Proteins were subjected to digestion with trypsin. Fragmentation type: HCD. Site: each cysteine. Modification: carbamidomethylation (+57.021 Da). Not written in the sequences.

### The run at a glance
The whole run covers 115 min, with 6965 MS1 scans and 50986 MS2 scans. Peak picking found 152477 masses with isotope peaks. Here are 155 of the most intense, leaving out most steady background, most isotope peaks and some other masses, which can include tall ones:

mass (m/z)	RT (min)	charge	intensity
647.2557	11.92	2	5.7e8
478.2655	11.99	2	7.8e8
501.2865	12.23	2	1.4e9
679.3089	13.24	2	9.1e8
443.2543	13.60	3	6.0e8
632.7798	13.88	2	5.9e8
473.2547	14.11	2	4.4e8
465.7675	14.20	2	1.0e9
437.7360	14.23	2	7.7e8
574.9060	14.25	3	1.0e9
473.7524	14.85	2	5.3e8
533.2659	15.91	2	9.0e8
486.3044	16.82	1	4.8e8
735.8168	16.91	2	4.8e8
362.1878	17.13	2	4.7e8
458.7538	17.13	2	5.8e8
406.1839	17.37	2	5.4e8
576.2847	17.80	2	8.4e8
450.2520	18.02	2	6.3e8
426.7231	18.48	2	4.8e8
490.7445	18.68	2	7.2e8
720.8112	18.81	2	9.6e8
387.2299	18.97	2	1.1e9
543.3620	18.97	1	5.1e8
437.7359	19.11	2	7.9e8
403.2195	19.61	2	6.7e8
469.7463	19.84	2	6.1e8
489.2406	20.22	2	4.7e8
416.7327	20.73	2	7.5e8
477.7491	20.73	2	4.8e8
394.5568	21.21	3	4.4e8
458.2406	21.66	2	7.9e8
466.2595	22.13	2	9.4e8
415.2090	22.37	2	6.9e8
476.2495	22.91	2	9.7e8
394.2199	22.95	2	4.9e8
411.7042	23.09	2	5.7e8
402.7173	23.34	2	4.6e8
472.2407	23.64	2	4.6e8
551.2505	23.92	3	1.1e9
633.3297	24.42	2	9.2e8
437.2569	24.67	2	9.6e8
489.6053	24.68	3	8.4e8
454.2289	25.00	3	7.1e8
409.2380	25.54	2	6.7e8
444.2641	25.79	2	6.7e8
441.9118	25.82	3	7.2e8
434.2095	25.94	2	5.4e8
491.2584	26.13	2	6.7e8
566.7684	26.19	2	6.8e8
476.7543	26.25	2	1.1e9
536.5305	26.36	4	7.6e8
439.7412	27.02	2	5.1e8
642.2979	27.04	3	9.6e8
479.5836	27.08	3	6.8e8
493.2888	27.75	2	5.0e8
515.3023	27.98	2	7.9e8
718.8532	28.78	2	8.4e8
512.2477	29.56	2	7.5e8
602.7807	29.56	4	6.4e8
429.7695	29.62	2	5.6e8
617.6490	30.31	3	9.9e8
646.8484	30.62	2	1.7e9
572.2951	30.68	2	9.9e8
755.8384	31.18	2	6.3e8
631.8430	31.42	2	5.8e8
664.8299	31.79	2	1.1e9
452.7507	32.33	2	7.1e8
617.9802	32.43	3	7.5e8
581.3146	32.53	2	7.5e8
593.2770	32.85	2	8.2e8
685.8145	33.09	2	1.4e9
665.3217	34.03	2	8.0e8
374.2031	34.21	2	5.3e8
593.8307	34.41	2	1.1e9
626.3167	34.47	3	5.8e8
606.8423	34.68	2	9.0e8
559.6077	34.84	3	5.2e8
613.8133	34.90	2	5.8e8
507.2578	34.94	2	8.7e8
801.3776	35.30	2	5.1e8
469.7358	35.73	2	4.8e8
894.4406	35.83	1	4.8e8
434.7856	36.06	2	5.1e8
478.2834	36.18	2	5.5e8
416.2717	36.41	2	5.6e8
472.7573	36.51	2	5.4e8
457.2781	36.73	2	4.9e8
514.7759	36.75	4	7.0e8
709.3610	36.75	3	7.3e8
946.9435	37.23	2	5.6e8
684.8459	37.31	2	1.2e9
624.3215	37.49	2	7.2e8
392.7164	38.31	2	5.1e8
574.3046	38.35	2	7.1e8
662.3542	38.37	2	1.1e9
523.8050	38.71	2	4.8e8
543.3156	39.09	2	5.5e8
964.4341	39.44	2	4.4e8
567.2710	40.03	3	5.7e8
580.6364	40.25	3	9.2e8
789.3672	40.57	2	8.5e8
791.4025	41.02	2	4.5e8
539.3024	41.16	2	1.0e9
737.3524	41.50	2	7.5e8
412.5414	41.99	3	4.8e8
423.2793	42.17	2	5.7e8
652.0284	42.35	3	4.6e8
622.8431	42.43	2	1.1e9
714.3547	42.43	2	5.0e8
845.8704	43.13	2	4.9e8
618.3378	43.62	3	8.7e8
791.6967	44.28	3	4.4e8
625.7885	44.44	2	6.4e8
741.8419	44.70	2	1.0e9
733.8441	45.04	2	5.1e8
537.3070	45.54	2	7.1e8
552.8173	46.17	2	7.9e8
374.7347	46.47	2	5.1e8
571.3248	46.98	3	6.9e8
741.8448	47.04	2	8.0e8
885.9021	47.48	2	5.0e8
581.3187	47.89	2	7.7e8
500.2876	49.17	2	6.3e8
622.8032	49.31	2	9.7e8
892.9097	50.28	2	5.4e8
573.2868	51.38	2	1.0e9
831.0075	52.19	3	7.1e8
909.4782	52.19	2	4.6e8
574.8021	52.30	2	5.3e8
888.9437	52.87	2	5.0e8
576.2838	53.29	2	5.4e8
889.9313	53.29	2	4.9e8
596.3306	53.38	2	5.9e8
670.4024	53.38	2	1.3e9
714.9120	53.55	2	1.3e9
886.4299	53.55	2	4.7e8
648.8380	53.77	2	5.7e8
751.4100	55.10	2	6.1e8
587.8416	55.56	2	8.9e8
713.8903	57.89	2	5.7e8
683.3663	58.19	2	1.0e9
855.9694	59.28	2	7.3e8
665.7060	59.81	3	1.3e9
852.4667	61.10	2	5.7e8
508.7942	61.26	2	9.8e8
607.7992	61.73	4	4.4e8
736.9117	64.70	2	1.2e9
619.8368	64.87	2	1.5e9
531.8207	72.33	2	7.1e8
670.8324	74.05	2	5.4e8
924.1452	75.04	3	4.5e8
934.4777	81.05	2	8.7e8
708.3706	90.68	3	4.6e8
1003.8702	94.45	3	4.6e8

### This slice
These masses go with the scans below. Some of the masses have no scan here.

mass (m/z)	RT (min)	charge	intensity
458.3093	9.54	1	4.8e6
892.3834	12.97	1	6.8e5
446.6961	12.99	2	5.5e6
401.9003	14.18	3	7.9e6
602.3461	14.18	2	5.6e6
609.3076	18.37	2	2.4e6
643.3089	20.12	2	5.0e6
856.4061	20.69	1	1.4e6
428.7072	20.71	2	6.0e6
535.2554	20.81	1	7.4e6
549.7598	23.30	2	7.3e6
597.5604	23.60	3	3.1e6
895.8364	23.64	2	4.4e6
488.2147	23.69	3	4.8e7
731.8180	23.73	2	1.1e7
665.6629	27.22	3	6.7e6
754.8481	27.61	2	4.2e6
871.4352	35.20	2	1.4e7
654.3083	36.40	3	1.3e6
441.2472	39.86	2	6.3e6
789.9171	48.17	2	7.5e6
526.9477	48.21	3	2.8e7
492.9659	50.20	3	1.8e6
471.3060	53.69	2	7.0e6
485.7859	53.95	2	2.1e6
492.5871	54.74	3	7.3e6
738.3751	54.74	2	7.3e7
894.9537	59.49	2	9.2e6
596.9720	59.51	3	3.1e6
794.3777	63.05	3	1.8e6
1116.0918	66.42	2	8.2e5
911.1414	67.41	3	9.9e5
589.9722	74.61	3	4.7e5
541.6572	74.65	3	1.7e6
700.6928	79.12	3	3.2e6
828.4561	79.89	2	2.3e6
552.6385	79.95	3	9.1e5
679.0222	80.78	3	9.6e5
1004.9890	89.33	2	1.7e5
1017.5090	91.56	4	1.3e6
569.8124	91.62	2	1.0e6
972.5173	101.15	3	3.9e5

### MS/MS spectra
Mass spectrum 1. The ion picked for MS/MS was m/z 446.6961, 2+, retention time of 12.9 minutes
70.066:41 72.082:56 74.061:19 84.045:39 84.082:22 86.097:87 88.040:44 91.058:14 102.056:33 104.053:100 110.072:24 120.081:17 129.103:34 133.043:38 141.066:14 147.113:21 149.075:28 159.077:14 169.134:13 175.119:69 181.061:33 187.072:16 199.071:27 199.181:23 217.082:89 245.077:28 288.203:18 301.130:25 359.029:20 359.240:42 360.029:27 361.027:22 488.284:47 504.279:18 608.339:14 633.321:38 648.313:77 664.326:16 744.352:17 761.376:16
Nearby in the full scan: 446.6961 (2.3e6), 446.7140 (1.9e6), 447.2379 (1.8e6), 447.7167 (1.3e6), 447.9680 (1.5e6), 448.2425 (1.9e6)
Annotated peaks:
84.045 → imm. E-H2O
86.097 → imm. L/I
88.040 → a1
102.056 → imm. E
133.043 → imm. C(cam)
175.119 → y1
217.082 → a2
245.077 → b2
288.203 → y2
359.240 → y3
488.284 → y4
648.313 → y5
Best hit: DECEALR
Certainty: high

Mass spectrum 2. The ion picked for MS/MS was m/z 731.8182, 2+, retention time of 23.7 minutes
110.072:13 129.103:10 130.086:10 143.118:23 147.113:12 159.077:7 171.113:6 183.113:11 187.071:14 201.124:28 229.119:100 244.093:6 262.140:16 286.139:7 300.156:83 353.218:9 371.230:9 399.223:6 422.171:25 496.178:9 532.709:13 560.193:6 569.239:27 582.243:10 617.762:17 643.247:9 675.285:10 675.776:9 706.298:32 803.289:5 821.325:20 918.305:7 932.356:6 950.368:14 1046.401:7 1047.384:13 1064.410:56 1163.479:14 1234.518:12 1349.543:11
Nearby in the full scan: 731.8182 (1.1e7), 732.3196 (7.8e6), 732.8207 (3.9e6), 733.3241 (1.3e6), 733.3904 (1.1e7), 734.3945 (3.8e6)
Annotated peaks:
110.072 → imm. H
129.103 → y1-H2O
130.086 → y1-NH3
143.118 → internal AV-CO
147.113 → y1
159.077 → internal DA-CO
171.113 → internal AV
187.071 → internal DA
201.124 → a2
229.119 → b2
244.093 → internal NE
262.140 → y2
286.139 → internal DAV
300.156 → b3
371.230 → a4
399.223 → b4
422.171 → y3
496.178 → internal NEDH
532.709 → y8^2
560.193 → internal DHFC
569.239 → y4
582.243 → y9^2
617.762 → y10^2
706.298 → y5
821.325 → y6
932.356 → y7-H2O
950.368 → y7
1046.401 → y8-H2O
1047.384 → y8-NH3
1064.410 → y8
1163.479 → y9
1234.518 → y10
1349.543 → y11
Best hit: IDAVNEDHFCDK
Certainty: high

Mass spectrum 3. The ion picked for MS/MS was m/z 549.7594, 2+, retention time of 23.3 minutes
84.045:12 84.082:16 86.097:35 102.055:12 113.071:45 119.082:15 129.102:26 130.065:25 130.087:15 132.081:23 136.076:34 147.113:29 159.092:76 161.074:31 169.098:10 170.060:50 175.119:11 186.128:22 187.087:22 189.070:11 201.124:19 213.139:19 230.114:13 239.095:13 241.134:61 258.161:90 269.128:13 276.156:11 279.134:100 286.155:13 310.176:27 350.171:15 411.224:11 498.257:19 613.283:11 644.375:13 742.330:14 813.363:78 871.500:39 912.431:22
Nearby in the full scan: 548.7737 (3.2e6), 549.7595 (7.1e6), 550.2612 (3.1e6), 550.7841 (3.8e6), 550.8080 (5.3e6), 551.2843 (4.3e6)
Annotated peaks:
84.045 → imm. E-H2O
84.082 → imm. K-NH3
102.055 → imm. E
129.102 → y1-H2O
130.087 → y1-NH3
136.076 → imm. Y
147.113 → y1
159.092 → imm. W
258.161 → a2
286.155 → b2
310.176 → y2
411.224 → y3
498.257 → y4
613.283 → y5
742.330 → y6
813.363 → y7
912.431 → y8
Best hit: WVAEDSTYK
Certainty: high

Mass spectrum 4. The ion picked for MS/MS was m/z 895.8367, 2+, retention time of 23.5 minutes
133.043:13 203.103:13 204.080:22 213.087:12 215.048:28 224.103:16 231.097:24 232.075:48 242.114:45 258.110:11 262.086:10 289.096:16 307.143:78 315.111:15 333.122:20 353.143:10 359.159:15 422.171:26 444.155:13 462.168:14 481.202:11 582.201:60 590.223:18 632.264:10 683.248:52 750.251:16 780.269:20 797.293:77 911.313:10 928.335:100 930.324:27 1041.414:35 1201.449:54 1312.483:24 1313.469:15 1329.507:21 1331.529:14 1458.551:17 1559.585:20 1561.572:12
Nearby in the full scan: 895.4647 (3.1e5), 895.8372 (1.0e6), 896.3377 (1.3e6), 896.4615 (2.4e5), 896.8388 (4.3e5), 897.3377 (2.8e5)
Annotated peaks:
133.043 → imm. C(cam)
203.103 → internal TE-CO
204.080 → a2
213.087 → internal TE-H2O
231.097 → internal TE
232.075 → b2
258.110 → internal EQ
262.086 → internal CT
289.096 → internal QC
307.143 → y2
315.111 → b3-H2O
333.122 → b3
422.171 → y3
444.155 → b4-H2O
462.168 → b4
582.201 → y4
590.223 → b5
683.248 → y5
750.251 → b6
780.269 → y6-NH3
797.293 → y6
911.313 → y7-NH3
928.335 → y7
1041.414 → y8
1201.449 → y9
1312.483 → y10-NH3
1329.507 → y10
1458.551 → y11
1559.585 → y12
Best hit: ACTEQCIMNTCDCK
Certainty: high

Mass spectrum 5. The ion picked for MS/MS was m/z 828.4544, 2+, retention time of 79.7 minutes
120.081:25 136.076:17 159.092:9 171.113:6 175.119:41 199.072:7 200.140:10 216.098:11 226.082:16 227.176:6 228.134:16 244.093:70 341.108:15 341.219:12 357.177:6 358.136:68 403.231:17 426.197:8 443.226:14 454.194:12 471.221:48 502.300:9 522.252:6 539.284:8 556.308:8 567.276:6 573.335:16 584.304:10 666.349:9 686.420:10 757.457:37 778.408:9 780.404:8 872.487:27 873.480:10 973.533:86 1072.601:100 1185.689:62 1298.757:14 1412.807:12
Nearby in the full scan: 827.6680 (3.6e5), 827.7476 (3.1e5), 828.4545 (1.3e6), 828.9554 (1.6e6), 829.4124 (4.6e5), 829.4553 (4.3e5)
Annotated peaks:
171.113 → internal AV
175.119 → y1
200.140 → internal NL-CO
216.098 → a2
226.082 → b2-H2O
227.176 → internal LL
228.134 → internal NL
244.093 → b2
341.108 → b3-NH3
341.219 → internal NLL
357.177 → internal ENL
358.136 → b3
403.231 → y3
443.226 → a4
454.194 → b4-NH3
471.221 → b4
502.300 → y4
556.308 → y5-NH3
567.276 → b5-NH3
573.335 → y5
584.304 → b5
666.349 → b6-NH3
686.420 → y6
757.457 → y7
872.487 → y8
973.533 → y9
1072.601 → y10
1185.689 → y11
1412.807 → y13
Best hit: NENLLVTDAIAVLDR
Certainty: high

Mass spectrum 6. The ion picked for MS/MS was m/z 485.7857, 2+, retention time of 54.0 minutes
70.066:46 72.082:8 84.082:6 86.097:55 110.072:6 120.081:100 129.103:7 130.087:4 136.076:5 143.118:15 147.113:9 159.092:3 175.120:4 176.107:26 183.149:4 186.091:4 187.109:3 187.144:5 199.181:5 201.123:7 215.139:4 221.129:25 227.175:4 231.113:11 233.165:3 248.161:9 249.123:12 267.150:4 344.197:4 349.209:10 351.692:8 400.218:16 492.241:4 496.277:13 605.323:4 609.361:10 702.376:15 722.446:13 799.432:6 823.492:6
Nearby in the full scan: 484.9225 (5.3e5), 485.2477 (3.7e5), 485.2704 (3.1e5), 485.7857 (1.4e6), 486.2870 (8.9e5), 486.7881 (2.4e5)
Annotated peaks:
84.082 → imm. K-NH3
86.097 → imm. L/I
120.081 → imm. F
129.103 → y1-H2O
130.087 → y1-NH3
147.113 → y1
187.144 → internal TL-CO
199.181 → internal LI-CO
215.139 → internal TL
221.129 → a2
227.175 → internal LI
231.113 → b2-H2O
248.161 → y2
249.123 → b2
344.197 → b3-H2O
349.209 → y3
496.277 → y4
609.361 → y5
722.446 → y6
823.492 → y7
Best hit: FTLIFTTK
Certainty: high

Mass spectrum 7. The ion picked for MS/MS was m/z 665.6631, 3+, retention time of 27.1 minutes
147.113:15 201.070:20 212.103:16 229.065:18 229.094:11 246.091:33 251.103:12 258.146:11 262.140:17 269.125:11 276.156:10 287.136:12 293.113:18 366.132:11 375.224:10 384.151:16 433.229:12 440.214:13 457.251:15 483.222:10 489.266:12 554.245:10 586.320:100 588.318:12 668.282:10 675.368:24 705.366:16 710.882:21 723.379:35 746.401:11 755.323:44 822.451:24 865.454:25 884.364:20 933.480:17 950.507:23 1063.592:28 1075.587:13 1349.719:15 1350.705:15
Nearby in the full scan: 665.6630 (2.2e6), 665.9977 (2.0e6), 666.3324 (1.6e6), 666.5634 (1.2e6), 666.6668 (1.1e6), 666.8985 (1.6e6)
Annotated peaks:
147.113 → y1
212.103 → internal PN
229.065 → b2-NH3
229.094 → internal NN
246.091 → b2
262.140 → y2
269.125 → internal GTQ-H2O
287.136 → internal GTQ
375.224 → y3
440.214 → internal PNLD
489.266 → y4
586.320 → y5
675.368 → y12^2
705.366 → y6-H2O
710.882 → y13^2
723.379 → y6
746.401 → y14^2
822.451 → y7
933.480 → y8-NH3
950.507 → y8
1063.592 → y9
1349.719 → y12
Best hit: MNNGSAAGTQLQVHPNLDK
Certainty: high

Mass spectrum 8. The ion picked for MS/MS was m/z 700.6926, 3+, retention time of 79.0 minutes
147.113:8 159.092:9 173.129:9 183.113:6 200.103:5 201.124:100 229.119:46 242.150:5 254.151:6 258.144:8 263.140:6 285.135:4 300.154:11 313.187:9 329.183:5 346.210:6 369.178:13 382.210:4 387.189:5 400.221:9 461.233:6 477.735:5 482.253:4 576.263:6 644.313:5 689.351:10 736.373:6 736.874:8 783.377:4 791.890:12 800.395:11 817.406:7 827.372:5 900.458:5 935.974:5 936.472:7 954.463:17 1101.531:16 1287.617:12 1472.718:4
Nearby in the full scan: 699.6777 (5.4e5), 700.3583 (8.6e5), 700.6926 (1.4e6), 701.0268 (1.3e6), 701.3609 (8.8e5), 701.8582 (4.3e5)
Annotated peaks:
147.113 → y1
159.092 → imm. W
200.103 → internal QA
201.124 → a2
229.119 → b2
242.150 → internal IQ
258.144 → y2-NH3
285.135 → internal FH
300.154 → b3
313.187 → internal IQA
329.183 → y3-NH3
346.210 → y3
369.178 → b4-H2O
387.189 → b4
400.221 → internal ASIQ
461.233 → y4
477.735 → y8^2
482.253 → b5-H2O
576.263 → y5
644.313 → y10^2
689.351 → y6
736.373 → y12^2
736.874 → y12^2 13C
791.890 → y13-NH3^2
800.395 → y13^2
817.406 → y7
900.458 → y15^2
935.974 → y16^2
936.472 → y16^2 13C
954.463 → y8
1101.531 → y9
1287.617 → y10
Best hit: DLASIQALWFHQIDDAQK as its M+1 isotope
Certainty: high

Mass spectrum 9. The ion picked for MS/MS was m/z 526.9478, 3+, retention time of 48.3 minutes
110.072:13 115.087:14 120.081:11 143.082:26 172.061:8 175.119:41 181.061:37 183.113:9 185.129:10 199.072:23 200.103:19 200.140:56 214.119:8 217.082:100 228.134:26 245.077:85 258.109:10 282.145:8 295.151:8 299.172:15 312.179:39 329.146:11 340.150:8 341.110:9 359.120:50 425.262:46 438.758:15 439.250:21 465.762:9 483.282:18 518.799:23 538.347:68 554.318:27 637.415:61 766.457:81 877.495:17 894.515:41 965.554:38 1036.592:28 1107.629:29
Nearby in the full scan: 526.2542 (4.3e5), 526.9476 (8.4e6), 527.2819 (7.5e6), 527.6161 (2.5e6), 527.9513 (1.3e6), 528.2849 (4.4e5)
Annotated peaks:
110.072 → imm. H
115.087 → internal AA-CO
143.082 → internal AA
175.119 → y1
185.129 → internal IA
200.103 → internal AQ
200.140 → internal NI-CO
214.119 → internal AAA
217.082 → a2
228.134 → internal NI
245.077 → b2
258.109 → internal QE
295.151 → y2-NH3
299.172 → internal NIA
312.179 → y2
329.146 → internal AQE
341.110 → b3-H2O
359.120 → b3
425.262 → y3
438.758 → y7-H2O^2
439.250 → y7-NH3^2
483.282 → y8^2
518.799 → y9^2
538.347 → y4
554.318 → y10^2
637.415 → y5
766.457 → y6
877.495 → y7-NH3
894.515 → y7
965.554 → y8
1036.592 → y9
1107.629 → y10
Best hit: DENIAAAQEVLLHR
Certainty: high

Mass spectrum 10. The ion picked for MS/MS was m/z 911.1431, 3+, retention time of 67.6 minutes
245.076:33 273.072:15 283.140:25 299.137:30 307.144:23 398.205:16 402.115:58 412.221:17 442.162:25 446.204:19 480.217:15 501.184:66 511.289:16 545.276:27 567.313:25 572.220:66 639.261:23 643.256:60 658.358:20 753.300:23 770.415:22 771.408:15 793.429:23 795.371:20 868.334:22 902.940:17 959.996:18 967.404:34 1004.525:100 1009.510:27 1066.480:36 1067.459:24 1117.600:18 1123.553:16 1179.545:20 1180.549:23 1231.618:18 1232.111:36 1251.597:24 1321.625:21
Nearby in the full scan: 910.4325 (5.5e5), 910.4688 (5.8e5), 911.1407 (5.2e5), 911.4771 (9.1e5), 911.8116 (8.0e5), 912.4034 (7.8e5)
Annotated peaks:
793.429 → y7
902.940 → y16^2
1004.525 → y9
1117.600 → y10
1231.618 → y22^2
1232.111 → y22^2 13C
Best hit: GLVPANYVISENVEELPNPLHEAAR
Certainty: low

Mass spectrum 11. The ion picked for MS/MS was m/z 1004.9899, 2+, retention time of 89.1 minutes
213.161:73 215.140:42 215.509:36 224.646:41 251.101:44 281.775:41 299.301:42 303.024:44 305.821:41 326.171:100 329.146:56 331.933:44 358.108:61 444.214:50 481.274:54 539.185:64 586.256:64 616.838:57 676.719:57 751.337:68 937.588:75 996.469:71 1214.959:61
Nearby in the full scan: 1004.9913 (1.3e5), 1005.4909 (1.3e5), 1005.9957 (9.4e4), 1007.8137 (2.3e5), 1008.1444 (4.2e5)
Annotated peaks: nothing assigned
Best hit: not identified

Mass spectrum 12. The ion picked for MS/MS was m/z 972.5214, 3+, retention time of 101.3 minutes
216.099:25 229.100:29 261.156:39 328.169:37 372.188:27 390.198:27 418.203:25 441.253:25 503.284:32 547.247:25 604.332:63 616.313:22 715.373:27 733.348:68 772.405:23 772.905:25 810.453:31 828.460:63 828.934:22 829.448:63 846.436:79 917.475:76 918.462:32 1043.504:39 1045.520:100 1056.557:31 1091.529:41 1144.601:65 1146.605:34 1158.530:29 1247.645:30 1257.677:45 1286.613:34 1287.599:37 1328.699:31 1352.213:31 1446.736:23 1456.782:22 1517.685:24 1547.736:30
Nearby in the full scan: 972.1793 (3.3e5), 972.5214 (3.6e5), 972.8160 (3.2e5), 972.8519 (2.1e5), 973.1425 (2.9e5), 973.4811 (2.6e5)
Annotated peaks:
418.203 → y3
547.247 → y4
733.348 → y6
846.436 → y7
917.475 → y8
1045.520 → y9
1144.601 → y10
1158.530 → b10-NH3
1257.677 → y11
1328.699 → y12
1352.213 → y24^2
1456.782 → y13
Best hit: NPPIDEVIHCGLLQALVQALSVENER as its M+1 isotope
Certainty: fairly high

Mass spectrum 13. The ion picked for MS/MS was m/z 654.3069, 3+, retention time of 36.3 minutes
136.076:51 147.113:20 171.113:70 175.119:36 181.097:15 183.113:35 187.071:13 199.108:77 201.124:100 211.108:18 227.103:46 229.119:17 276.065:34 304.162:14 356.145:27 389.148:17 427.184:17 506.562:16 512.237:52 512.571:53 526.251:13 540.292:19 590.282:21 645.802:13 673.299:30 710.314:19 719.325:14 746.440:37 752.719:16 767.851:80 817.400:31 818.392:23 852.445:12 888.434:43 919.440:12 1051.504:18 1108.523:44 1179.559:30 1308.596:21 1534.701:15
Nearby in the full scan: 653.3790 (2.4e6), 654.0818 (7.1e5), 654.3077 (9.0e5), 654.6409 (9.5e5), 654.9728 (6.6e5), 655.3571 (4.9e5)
Annotated peaks:
136.076 → imm. Y
171.113 → internal PT-CO
175.119 → y1
181.097 → internal PT-H2O
199.108 → internal PT
201.124 → a2
211.108 → b2-H2O
227.103 → internal PE
229.119 → b2
304.162 → y2
356.145 → internal PEE
427.184 → internal PEEA
526.251 → y8^2
540.292 → y4
590.282 → y10^2
645.802 → y11-H2O^2
710.314 → y12-H2O^2
719.325 → y12^2
767.851 → y13^2
817.400 → y6
888.434 → y7
1051.504 → y8
1108.523 → y9
1179.559 → y10
1308.596 → y11
1534.701 → y13
Best hit: EVPTPEEAGYAYNHVER
Certainty: high

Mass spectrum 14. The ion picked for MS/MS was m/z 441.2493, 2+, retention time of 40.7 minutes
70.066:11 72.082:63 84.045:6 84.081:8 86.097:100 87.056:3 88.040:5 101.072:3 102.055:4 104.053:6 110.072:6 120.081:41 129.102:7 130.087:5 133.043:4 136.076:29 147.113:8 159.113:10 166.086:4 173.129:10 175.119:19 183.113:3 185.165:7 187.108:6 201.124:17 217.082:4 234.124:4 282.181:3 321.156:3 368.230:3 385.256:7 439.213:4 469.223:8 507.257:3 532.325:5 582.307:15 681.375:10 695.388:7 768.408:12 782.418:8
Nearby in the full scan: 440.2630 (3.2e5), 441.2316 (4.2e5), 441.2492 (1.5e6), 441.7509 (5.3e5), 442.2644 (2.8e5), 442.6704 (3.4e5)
Annotated peaks:
72.082 → imm. V
86.097 → imm. L/I
104.053 → imm. M
136.076 → imm. Y
173.129 → a2
175.119 → y1
183.113 → b2-H2O
201.124 → b2
282.181 → b3-H2O
321.156 → y2-NH3
469.223 → y3
582.307 → y4
681.375 → y5
768.408 → y6
Best hit: LSVLMYR
Certainty: high
Probable co-eluting peptide: VSYFPIR (2+, m/z 441.25): b2 187.108, y3 385.256, y4 532.325, y5 695.388, y6 782.418

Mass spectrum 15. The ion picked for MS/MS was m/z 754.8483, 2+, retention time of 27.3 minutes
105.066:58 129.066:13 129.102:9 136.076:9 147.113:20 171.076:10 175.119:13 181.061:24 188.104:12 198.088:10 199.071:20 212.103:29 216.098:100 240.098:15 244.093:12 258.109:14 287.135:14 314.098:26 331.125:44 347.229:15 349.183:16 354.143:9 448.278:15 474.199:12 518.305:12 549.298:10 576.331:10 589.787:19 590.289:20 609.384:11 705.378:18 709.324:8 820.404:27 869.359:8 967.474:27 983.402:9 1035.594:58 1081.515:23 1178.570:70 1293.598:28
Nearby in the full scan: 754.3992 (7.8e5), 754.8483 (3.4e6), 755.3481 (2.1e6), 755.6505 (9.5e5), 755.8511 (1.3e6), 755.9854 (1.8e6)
Annotated peaks:
129.102 → y1-H2O
147.113 → y1
188.104 → a2
198.088 → b2-H2O
199.071 → b2-NH3
212.103 → internal PN
216.098 → b2
240.098 → internal EQ-H2O
244.093 → internal QD
258.109 → internal EQ
314.098 → b3-NH3
331.125 → b3
347.229 → y3
448.278 → y4
474.199 → internal DPNF
576.331 → y5
589.787 → y10^2
590.289 → y10^2 13C
705.378 → y6
820.404 → y7
967.474 → y8
1081.515 → y9
1178.570 → y10
1293.598 → y11
Best hit: SQDPNFDEQTSLK
Certainty: high
Probable co-eluting peptide: NTAIYSQESCQNCCSISSR (3+, m/z 755.65): y1 175.119, b3 287.135, y3 349.183, y5 549.298, y7 869.359, y8 983.402

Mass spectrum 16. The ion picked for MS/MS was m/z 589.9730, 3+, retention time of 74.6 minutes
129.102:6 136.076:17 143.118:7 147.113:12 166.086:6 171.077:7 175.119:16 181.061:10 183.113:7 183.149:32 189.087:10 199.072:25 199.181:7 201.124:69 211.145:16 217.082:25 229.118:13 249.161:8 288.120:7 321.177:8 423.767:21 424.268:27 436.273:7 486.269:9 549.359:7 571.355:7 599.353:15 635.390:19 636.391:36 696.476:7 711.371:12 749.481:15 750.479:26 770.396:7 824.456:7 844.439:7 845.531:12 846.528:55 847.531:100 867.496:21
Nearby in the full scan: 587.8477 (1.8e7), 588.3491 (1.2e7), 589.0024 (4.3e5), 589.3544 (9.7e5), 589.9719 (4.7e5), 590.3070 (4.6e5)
Annotated peaks:
129.102 → y1-H2O
136.076 → imm. Y
147.113 → y1
201.124 → a2
229.118 → b2
770.396 → y13^2
867.496 → y7
Best hit: DLSEAFTHPIYSFLK
Certainty: low

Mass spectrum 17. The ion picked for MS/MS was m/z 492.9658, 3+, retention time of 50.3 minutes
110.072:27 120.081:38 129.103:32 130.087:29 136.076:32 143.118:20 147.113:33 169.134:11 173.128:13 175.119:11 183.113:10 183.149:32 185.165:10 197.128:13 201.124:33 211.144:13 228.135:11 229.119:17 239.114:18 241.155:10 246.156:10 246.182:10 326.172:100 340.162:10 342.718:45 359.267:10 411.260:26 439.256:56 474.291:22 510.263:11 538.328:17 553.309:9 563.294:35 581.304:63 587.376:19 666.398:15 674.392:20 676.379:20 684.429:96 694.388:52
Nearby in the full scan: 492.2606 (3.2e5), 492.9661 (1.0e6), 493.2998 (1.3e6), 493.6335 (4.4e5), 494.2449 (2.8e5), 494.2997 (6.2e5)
Annotated peaks:
110.072 → imm. H
129.103 → y1-H2O
130.087 → y1-NH3
143.118 → a2
147.113 → y1
169.134 → internal VP-CO
183.149 → internal PL-CO
197.128 → internal VP
201.124 → internal LD-CO
211.144 → internal PL
229.119 → internal LD
239.114 → internal TH
246.182 → y2
326.172 → internal PLD
340.162 → internal THT
342.718 → y6^2
359.267 → y3
439.256 → internal PLDL
474.291 → y4
510.263 → b5
538.328 → internal PLDLV
553.309 → a6
563.294 → b6-H2O
581.304 → b6
587.376 → y5
666.398 → a7
676.379 → b7-H2O
684.429 → y6
694.388 → b7
Best hit: GITHTAIVPLDLVK
Certainty: high

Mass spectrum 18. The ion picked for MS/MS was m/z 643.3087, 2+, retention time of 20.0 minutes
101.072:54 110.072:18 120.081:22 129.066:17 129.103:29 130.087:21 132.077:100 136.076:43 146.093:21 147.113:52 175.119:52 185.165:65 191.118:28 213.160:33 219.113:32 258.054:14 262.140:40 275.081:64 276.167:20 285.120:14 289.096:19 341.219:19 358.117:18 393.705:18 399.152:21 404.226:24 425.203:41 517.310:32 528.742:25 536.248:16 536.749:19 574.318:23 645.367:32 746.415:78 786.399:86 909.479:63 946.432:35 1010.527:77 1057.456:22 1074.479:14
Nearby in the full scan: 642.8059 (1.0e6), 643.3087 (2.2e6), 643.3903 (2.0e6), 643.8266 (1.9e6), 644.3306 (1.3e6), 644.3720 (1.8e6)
Annotated peaks:
101.072 → imm. Q
136.076 → imm. Y
175.119 → y1
258.054 → b2-NH3
275.081 → b2
276.167 → y2
358.117 → b3-H2O
404.226 → y3
517.310 → y4
645.367 → y5
746.415 → y6
909.479 → y7
1010.527 → y8
Best hit: NCTYTQLQTR as its M+1 isotope
Certainty: high

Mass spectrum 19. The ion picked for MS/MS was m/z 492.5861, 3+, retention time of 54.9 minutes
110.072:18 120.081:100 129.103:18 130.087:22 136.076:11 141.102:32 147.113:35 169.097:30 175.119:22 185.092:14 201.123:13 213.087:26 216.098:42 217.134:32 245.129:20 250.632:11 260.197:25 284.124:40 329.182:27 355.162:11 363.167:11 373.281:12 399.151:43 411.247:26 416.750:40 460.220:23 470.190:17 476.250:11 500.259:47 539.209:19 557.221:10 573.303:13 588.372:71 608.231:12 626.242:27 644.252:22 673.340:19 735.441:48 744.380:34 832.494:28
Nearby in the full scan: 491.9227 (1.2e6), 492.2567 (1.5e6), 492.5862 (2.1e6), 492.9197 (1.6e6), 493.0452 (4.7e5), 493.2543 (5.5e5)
Annotated peaks:
120.081 → imm. F
129.103 → y1-H2O
130.087 → y1-NH3
141.102 → a2
147.113 → y1
169.097 → b2
185.092 → internal SP
216.098 → internal SQ
217.134 → internal PF-CO
245.129 → internal PF
260.197 → y2
284.124 → internal PAD
329.182 → internal SQI
355.162 → b4
363.167 → internal FSQ
373.281 → y3
399.151 → internal PADD
416.750 → y7^2
460.220 → internal PFSQ
470.190 → b5
476.250 → internal FSQI
539.209 → b6-H2O
557.221 → b6
573.303 → internal PFSQI
588.372 → y5
626.242 → b7-H2O
644.252 → b7
735.441 → y6
832.494 → y7
Best hit: APADDSSPFSQILK
Certainty: high

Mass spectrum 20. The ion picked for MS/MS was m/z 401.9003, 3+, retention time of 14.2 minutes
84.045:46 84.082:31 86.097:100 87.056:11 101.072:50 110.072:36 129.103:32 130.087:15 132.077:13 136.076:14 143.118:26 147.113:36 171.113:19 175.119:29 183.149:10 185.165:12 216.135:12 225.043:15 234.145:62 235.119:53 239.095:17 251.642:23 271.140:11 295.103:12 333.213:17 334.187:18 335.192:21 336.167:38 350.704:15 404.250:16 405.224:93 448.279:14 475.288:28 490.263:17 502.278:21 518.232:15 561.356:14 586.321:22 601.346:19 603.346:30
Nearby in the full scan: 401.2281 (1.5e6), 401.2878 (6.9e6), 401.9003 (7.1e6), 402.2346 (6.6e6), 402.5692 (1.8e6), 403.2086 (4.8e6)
Annotated peaks:
84.045 → imm. Q-NH3
84.082 → imm. K-NH3
101.072 → imm. Q
110.072 → imm. H
129.103 → y1-H2O
130.087 → y1-NH3
143.118 → internal VA-CO
147.113 → y1
171.113 → internal VA
216.135 → y2-H2O
234.145 → y2
235.119 → b2
251.642 → b5^2
271.140 → internal QAA
333.213 → y3
334.187 → b3
404.250 → y4
405.224 → b4
475.288 → y5
502.278 → b5
586.321 → y6-NH3
601.346 → b6
603.346 → y6
Best hit: PHVAPVQAAVSK
Certainty: high

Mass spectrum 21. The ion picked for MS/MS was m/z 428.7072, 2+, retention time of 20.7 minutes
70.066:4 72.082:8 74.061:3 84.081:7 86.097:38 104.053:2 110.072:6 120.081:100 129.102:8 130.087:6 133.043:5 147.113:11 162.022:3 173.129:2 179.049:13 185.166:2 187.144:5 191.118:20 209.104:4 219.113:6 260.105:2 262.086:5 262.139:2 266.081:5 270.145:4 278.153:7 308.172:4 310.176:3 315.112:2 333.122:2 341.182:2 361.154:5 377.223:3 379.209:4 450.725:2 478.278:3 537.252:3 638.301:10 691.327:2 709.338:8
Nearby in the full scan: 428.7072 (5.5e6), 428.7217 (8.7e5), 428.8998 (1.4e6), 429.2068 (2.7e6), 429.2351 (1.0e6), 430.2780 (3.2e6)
Annotated peaks:
72.082 → imm. V
74.061 → imm. T
84.081 → imm. K-NH3
104.053 → imm. M
120.081 → imm. F
129.102 → y1-H2O
130.087 → y1-NH3
133.043 → imm. C(cam)
147.113 → y1
191.118 → a2
219.113 → b2
260.105 → internal CV
262.086 → internal TC
278.153 → y2
315.112 → internal ATC-H2O
333.122 → internal ATC
361.154 → internal TCV
377.223 → y3
537.252 → y4
638.301 → y5
691.327 → y6-H2O
709.338 → y6
Best hit: FATCVMK
Certainty: high

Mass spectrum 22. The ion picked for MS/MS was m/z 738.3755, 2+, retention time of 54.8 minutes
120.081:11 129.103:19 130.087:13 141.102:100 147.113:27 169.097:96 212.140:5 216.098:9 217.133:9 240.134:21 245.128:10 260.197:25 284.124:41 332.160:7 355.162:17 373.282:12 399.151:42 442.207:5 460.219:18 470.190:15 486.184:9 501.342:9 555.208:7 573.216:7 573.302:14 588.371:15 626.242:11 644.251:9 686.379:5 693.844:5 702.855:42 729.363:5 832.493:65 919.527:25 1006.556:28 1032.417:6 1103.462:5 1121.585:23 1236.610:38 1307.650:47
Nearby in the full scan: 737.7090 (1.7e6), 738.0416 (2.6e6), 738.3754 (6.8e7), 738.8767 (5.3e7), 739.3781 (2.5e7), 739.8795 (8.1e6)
Same neutral mass as scan 19, at another charge and at about the same time. The peaks in common include that scan's b4, b5, b7, y1, y2, y3, y5 and y7.
Annotated peaks:
120.081 → imm. F
129.103 → y1-H2O
130.087 → y1-NH3
141.102 → a2
147.113 → y1
169.097 → b2
212.140 → a3
216.098 → internal SQ
217.133 → internal PF-CO
240.134 → b3
245.128 → internal PF
260.197 → y2
284.124 → internal PAD
332.160 → internal SPF
355.162 → b4
373.282 → y3
399.151 → internal PADD
460.219 → internal PFSQ
470.190 → b5
486.184 → internal PADDS
501.342 → y4
573.216 → internal PADDSS
573.302 → internal PFSQI
588.371 → y5
626.242 → b7-H2O
644.251 → b7
693.844 → y13-H2O^2
702.855 → y13^2
729.363 → parent-H2O^2
832.493 → y7
919.527 → y8
1006.556 → y9
1103.462 → b11
1121.585 → y10
1236.610 → y11
1307.650 → y12
Best hit: APADDSSPFSQILK
Certainty: high

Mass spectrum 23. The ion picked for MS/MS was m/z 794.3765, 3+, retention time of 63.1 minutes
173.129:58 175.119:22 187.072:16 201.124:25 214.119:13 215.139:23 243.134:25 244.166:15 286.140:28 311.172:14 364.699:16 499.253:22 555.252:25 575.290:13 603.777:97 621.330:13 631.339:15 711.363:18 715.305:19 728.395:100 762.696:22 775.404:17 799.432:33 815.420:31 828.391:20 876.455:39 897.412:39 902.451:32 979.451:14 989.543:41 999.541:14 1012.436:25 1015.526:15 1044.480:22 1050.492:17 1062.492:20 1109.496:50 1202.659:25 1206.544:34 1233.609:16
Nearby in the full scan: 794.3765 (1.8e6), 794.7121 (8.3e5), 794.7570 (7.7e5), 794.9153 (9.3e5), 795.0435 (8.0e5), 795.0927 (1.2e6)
Annotated peaks:
175.119 → y1
555.252 → y9^2
603.777 → y10^2
715.305 → b6
828.391 → b7
897.412 → y7
1012.436 → y8
1044.480 → b9-H2O
1062.492 → b9
1109.496 → y9
1206.544 → y10
Best hit: FETEHAISFIPPDGEYELMR
Certainty: fairly high

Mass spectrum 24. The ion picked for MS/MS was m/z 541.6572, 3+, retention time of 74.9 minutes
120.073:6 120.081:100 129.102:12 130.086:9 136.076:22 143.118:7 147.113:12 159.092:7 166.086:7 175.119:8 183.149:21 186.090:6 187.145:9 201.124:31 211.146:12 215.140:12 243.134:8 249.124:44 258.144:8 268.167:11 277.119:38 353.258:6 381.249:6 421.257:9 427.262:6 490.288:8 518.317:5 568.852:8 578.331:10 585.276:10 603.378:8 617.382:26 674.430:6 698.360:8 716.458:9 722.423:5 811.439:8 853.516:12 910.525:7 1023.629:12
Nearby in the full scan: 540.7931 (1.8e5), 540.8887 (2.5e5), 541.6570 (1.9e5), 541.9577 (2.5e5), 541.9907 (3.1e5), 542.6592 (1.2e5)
Annotated peaks:
120.081 → imm. F
129.102 → y1-H2O
130.086 → y1-NH3
147.113 → y1
183.149 → internal LP-CO
187.145 → internal LT-CO
211.146 → internal LP
215.140 → internal LT
243.134 → internal EL
249.124 → a2
258.144 → y2-H2O
268.167 → internal PIG
277.119 → b2
381.249 → internal LPIG
421.257 → internal IGIH
427.262 → y7^2
490.288 → y4
568.852 → y10^2
603.378 → y5
617.382 → y11^2
716.458 → y6
853.516 → y7
1023.629 → y9
Best hit: FELPIGIHLLTLEK
Certainty: high

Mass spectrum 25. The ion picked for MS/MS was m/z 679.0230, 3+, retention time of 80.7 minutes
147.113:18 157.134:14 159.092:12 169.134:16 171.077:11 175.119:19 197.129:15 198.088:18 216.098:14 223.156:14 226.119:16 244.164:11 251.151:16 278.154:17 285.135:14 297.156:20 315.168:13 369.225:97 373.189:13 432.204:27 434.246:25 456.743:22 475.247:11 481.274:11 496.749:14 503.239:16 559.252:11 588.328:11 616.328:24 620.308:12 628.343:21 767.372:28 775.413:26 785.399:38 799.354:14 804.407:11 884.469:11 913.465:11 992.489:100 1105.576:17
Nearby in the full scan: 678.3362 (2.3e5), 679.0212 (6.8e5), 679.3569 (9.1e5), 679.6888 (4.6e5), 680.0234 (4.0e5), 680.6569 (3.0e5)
Annotated peaks:
147.113 → y1
198.088 → b2-H2O
216.098 → b2
223.156 → internal HL-CO
226.119 → internal PQ
251.151 → internal HL
278.154 → y2
285.135 → internal FH
297.156 → b3-H2O
315.168 → b3
373.189 → internal PQF
432.204 → internal FFH
434.246 → y4
456.743 → b8-H2O^2
481.274 → b5-H2O
496.749 → y9^2
503.239 → internal AFFH
559.252 → internal PQFAD
620.308 → y6
628.343 → b6-H2O
767.372 → y7
775.413 → b7-H2O
804.407 → y14^2
913.465 → b8-NH3
992.489 → y9
1105.576 → y10
Best hit: QSVLAFFHLPQFADGVMK
Certainty: high

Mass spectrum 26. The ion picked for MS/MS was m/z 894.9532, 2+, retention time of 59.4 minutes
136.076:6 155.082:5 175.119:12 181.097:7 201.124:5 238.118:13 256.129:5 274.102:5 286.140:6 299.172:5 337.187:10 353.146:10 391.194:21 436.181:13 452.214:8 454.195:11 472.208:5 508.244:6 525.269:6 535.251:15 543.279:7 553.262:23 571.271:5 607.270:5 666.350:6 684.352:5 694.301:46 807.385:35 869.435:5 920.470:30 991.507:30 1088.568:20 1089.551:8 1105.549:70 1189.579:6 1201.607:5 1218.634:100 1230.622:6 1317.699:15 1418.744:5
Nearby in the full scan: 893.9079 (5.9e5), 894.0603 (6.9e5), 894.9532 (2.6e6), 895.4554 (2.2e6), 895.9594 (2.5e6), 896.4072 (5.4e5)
Annotated peaks:
155.082 → internal GP
175.119 → y1
201.124 → internal TV
238.118 → internal GPT-H2O
256.129 → internal GPT
274.102 → b3
299.172 → internal INA
353.146 → b4-H2O
391.194 → y3
454.195 → b5-H2O
472.208 → b5
543.279 → a6
553.262 → b6-H2O
571.271 → b6
607.270 → y5
666.350 → b7-H2O
684.352 → b7
694.301 → y6
807.385 → y7
869.435 → b9
920.470 → y8
991.507 → y9
1105.549 → y10
1201.607 → y11-NH3
1218.634 → y11
1317.699 → y12
1418.744 → y13
Best hit: TDGPTVINALISTDSER
Certainty: high

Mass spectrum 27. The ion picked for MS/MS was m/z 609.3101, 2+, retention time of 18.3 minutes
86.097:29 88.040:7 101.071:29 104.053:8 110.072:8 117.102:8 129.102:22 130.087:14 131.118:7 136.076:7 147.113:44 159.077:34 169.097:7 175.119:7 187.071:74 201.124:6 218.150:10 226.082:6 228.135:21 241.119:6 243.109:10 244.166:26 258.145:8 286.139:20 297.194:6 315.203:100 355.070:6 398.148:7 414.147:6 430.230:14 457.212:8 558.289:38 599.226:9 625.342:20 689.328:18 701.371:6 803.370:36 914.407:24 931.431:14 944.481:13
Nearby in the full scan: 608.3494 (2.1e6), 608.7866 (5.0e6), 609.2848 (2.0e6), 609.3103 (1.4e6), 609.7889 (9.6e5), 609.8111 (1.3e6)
Annotated peaks:
129.102 → y1-H2O
130.087 → y1-NH3
147.113 → y1
244.166 → y2
803.370 → b7
Best hit: KWWSSGAGNPK
Certainty: low
Probable co-eluting peptide: DAVQNMGADPAK (2+, m/z 608.79): b2 187.071, y2 218.150, b3 286.139, y3 315.203, y4 430.230, y6 558.289, y7 689.328, y9 931.431

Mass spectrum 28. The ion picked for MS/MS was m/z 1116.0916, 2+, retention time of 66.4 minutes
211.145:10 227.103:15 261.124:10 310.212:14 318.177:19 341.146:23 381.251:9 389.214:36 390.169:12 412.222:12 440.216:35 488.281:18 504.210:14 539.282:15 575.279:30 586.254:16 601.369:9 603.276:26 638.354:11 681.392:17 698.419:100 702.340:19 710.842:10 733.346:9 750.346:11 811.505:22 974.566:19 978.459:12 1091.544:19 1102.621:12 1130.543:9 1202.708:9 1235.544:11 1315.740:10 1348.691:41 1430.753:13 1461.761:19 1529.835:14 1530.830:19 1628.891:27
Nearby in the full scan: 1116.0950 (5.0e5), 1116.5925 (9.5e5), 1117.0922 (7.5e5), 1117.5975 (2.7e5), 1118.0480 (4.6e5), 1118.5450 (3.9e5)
Annotated peaks:
211.145 → internal LP
227.103 → internal PE
261.124 → b2
310.212 → internal PLV
318.177 → y3
341.146 → internal PEN
381.251 → internal PLVA
389.214 → y4
390.169 → b3
440.216 → internal PENV
488.281 → y5
504.210 → b4
539.282 → internal PENVV
575.279 → a5
586.254 → b5-NH3
601.369 → y6
603.276 → b5
638.354 → internal PENVVV
681.392 → y7-NH3
698.419 → y7
702.340 → b6
811.505 → y8
974.566 → y9
1102.621 → y10
1315.740 → y12
1430.753 → y13
1529.835 → y14
1530.830 → y14 13C
1628.891 → y15
Best hit: YPENVVVDNVQYLPLVANGK
Certainty: high

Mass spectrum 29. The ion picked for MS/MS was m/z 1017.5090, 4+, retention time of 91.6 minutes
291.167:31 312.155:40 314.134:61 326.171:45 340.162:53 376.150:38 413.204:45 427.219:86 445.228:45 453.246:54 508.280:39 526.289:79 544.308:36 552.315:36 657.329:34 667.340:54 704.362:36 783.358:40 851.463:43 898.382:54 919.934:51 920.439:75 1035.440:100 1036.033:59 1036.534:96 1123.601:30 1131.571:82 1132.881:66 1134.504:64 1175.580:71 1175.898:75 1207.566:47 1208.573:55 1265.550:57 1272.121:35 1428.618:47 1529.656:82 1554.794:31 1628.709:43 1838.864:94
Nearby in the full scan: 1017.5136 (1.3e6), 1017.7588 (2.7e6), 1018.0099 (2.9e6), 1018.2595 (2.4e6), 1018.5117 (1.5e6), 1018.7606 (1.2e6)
Annotated peaks:
291.167 → y3
326.171 → b3-H2O
340.162 → internal PQN
376.150 → internal PDY
427.219 → b4-H2O
445.228 → b4
453.246 → internal PQNL
526.289 → b5-H2O
544.308 → b5
552.315 → internal PQNLV
657.329 → b6-H2O
667.340 → internal PQNLVD
783.358 → y7
898.382 → y8
919.934 → y16^2
920.439 → y16^2 13C
1035.440 → y9
1131.571 → y30^3
1134.504 → y10
1207.566 → y21^2
1265.550 → y11
1428.618 → y12
1529.656 → y13
1628.709 → y14
1838.864 → y16
Best hit: LTETVMPQNLVDALKPDYVTPLVTYMVHDSFEESGK
Certainty: fairly high

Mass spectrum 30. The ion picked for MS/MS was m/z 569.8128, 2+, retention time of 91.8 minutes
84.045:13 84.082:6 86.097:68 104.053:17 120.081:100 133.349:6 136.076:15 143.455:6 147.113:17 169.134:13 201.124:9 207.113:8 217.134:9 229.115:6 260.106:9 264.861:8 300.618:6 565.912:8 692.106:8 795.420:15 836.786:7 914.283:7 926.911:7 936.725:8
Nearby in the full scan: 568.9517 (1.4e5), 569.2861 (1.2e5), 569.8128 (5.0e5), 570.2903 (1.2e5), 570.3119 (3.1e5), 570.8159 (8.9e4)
Annotated peaks: nothing assigned
Best hit: no reliable match

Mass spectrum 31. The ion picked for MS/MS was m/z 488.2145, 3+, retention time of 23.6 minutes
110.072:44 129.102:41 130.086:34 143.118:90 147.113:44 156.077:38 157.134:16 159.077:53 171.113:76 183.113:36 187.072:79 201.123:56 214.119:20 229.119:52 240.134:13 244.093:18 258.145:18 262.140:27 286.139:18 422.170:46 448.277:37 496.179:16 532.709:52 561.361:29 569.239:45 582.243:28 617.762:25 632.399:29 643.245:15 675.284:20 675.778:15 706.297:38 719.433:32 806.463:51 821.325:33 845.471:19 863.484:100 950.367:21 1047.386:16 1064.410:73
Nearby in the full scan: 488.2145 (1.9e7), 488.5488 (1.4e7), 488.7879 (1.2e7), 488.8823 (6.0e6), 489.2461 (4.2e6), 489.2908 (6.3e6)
Same neutral mass as scan 2, at another charge and at about the same time. Shared peaks include that scan's y4, y5, y6, y7, y8, y8^2, y9^2 and y10^2.
Annotated peaks:
110.072 → imm. H
129.102 → y1-H2O
130.086 → y1-NH3
147.113 → y1
159.077 → internal DA-CO
187.072 → internal DA
201.123 → a2
214.119 → internal VN
229.119 → b2
244.093 → internal NE
262.140 → y2
286.139 → internal DAV
422.170 → y3
496.179 → internal NEDH
532.709 → y8^2
569.239 → y4
582.243 → y9^2
617.762 → y10^2
706.297 → y5
821.325 → y6
950.367 → y7
1047.386 → y8-NH3
1064.410 → y8
Best hit: IDAVNEDHFCDK
Certainty: high
Probable co-eluting peptide: LGSSAISTIK (2+, m/z 488.79): b2 171.113, b3 258.145, y4 448.277, y5 561.361, y6 632.399, y7 719.433, y8 806.463, y9 863.484

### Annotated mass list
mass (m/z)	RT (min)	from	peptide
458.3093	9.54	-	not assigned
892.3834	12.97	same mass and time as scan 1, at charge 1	DECEALR
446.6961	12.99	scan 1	DECEALR
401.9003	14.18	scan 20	PHVAPVQAAVSK
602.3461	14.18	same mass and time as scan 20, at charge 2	PHVAPVQAAVSK
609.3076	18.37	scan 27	KWWSSGAGNPK (only a guess)
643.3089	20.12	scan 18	NCTYTQLQTR as its M+1 isotope
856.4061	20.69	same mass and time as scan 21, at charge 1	FATCVMK
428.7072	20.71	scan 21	FATCVMK
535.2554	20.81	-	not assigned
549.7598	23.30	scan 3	WVAEDSTYK
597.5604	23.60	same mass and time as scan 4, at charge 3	ACTEQCIMNTCDCK
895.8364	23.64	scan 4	ACTEQCIMNTCDCK
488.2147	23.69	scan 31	IDAVNEDHFCDK
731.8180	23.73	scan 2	IDAVNEDHFCDK
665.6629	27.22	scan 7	MNNGSAAGTQLQVHPNLDK
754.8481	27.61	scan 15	SQDPNFDEQTSLK
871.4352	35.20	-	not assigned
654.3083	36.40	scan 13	EVPTPEEAGYAYNHVER
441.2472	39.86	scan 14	LSVLMYR
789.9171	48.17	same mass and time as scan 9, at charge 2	DENIAAAQEVLLHR
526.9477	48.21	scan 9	DENIAAAQEVLLHR
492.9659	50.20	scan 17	GITHTAIVPLDLVK
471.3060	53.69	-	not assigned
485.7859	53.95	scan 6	FTLIFTTK
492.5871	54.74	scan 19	APADDSSPFSQILK
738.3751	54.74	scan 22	APADDSSPFSQILK
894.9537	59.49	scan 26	TDGPTVINALISTDSER
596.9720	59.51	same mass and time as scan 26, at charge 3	TDGPTVINALISTDSER
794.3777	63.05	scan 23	FETEHAISFIPPDGEYELMR
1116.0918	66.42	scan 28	YPENVVVDNVQYLPLVANGK
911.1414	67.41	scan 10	GLVPANYVISENVEELPNPLHEAAR (uncertain)
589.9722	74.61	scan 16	DLSEAFTHPIYSFLK (uncertain)
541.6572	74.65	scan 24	FELPIGIHLLTLEK
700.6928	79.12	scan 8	DLASIQALWFHQIDDAQK as its M+1 isotope
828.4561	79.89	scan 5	NENLLVTDAIAVLDR
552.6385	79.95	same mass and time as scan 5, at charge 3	NENLLVTDAIAVLDR
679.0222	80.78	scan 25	QSVLAFFHLPQFADGVMK
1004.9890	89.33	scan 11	not assigned
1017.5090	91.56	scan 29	LTETVMPQNLVDALKPDYVTPLVTYMVHDSFEESGK
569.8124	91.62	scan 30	not assigned
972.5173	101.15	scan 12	NPPIDEVIHCGLLQALVQALSVENER as its M+1 isotope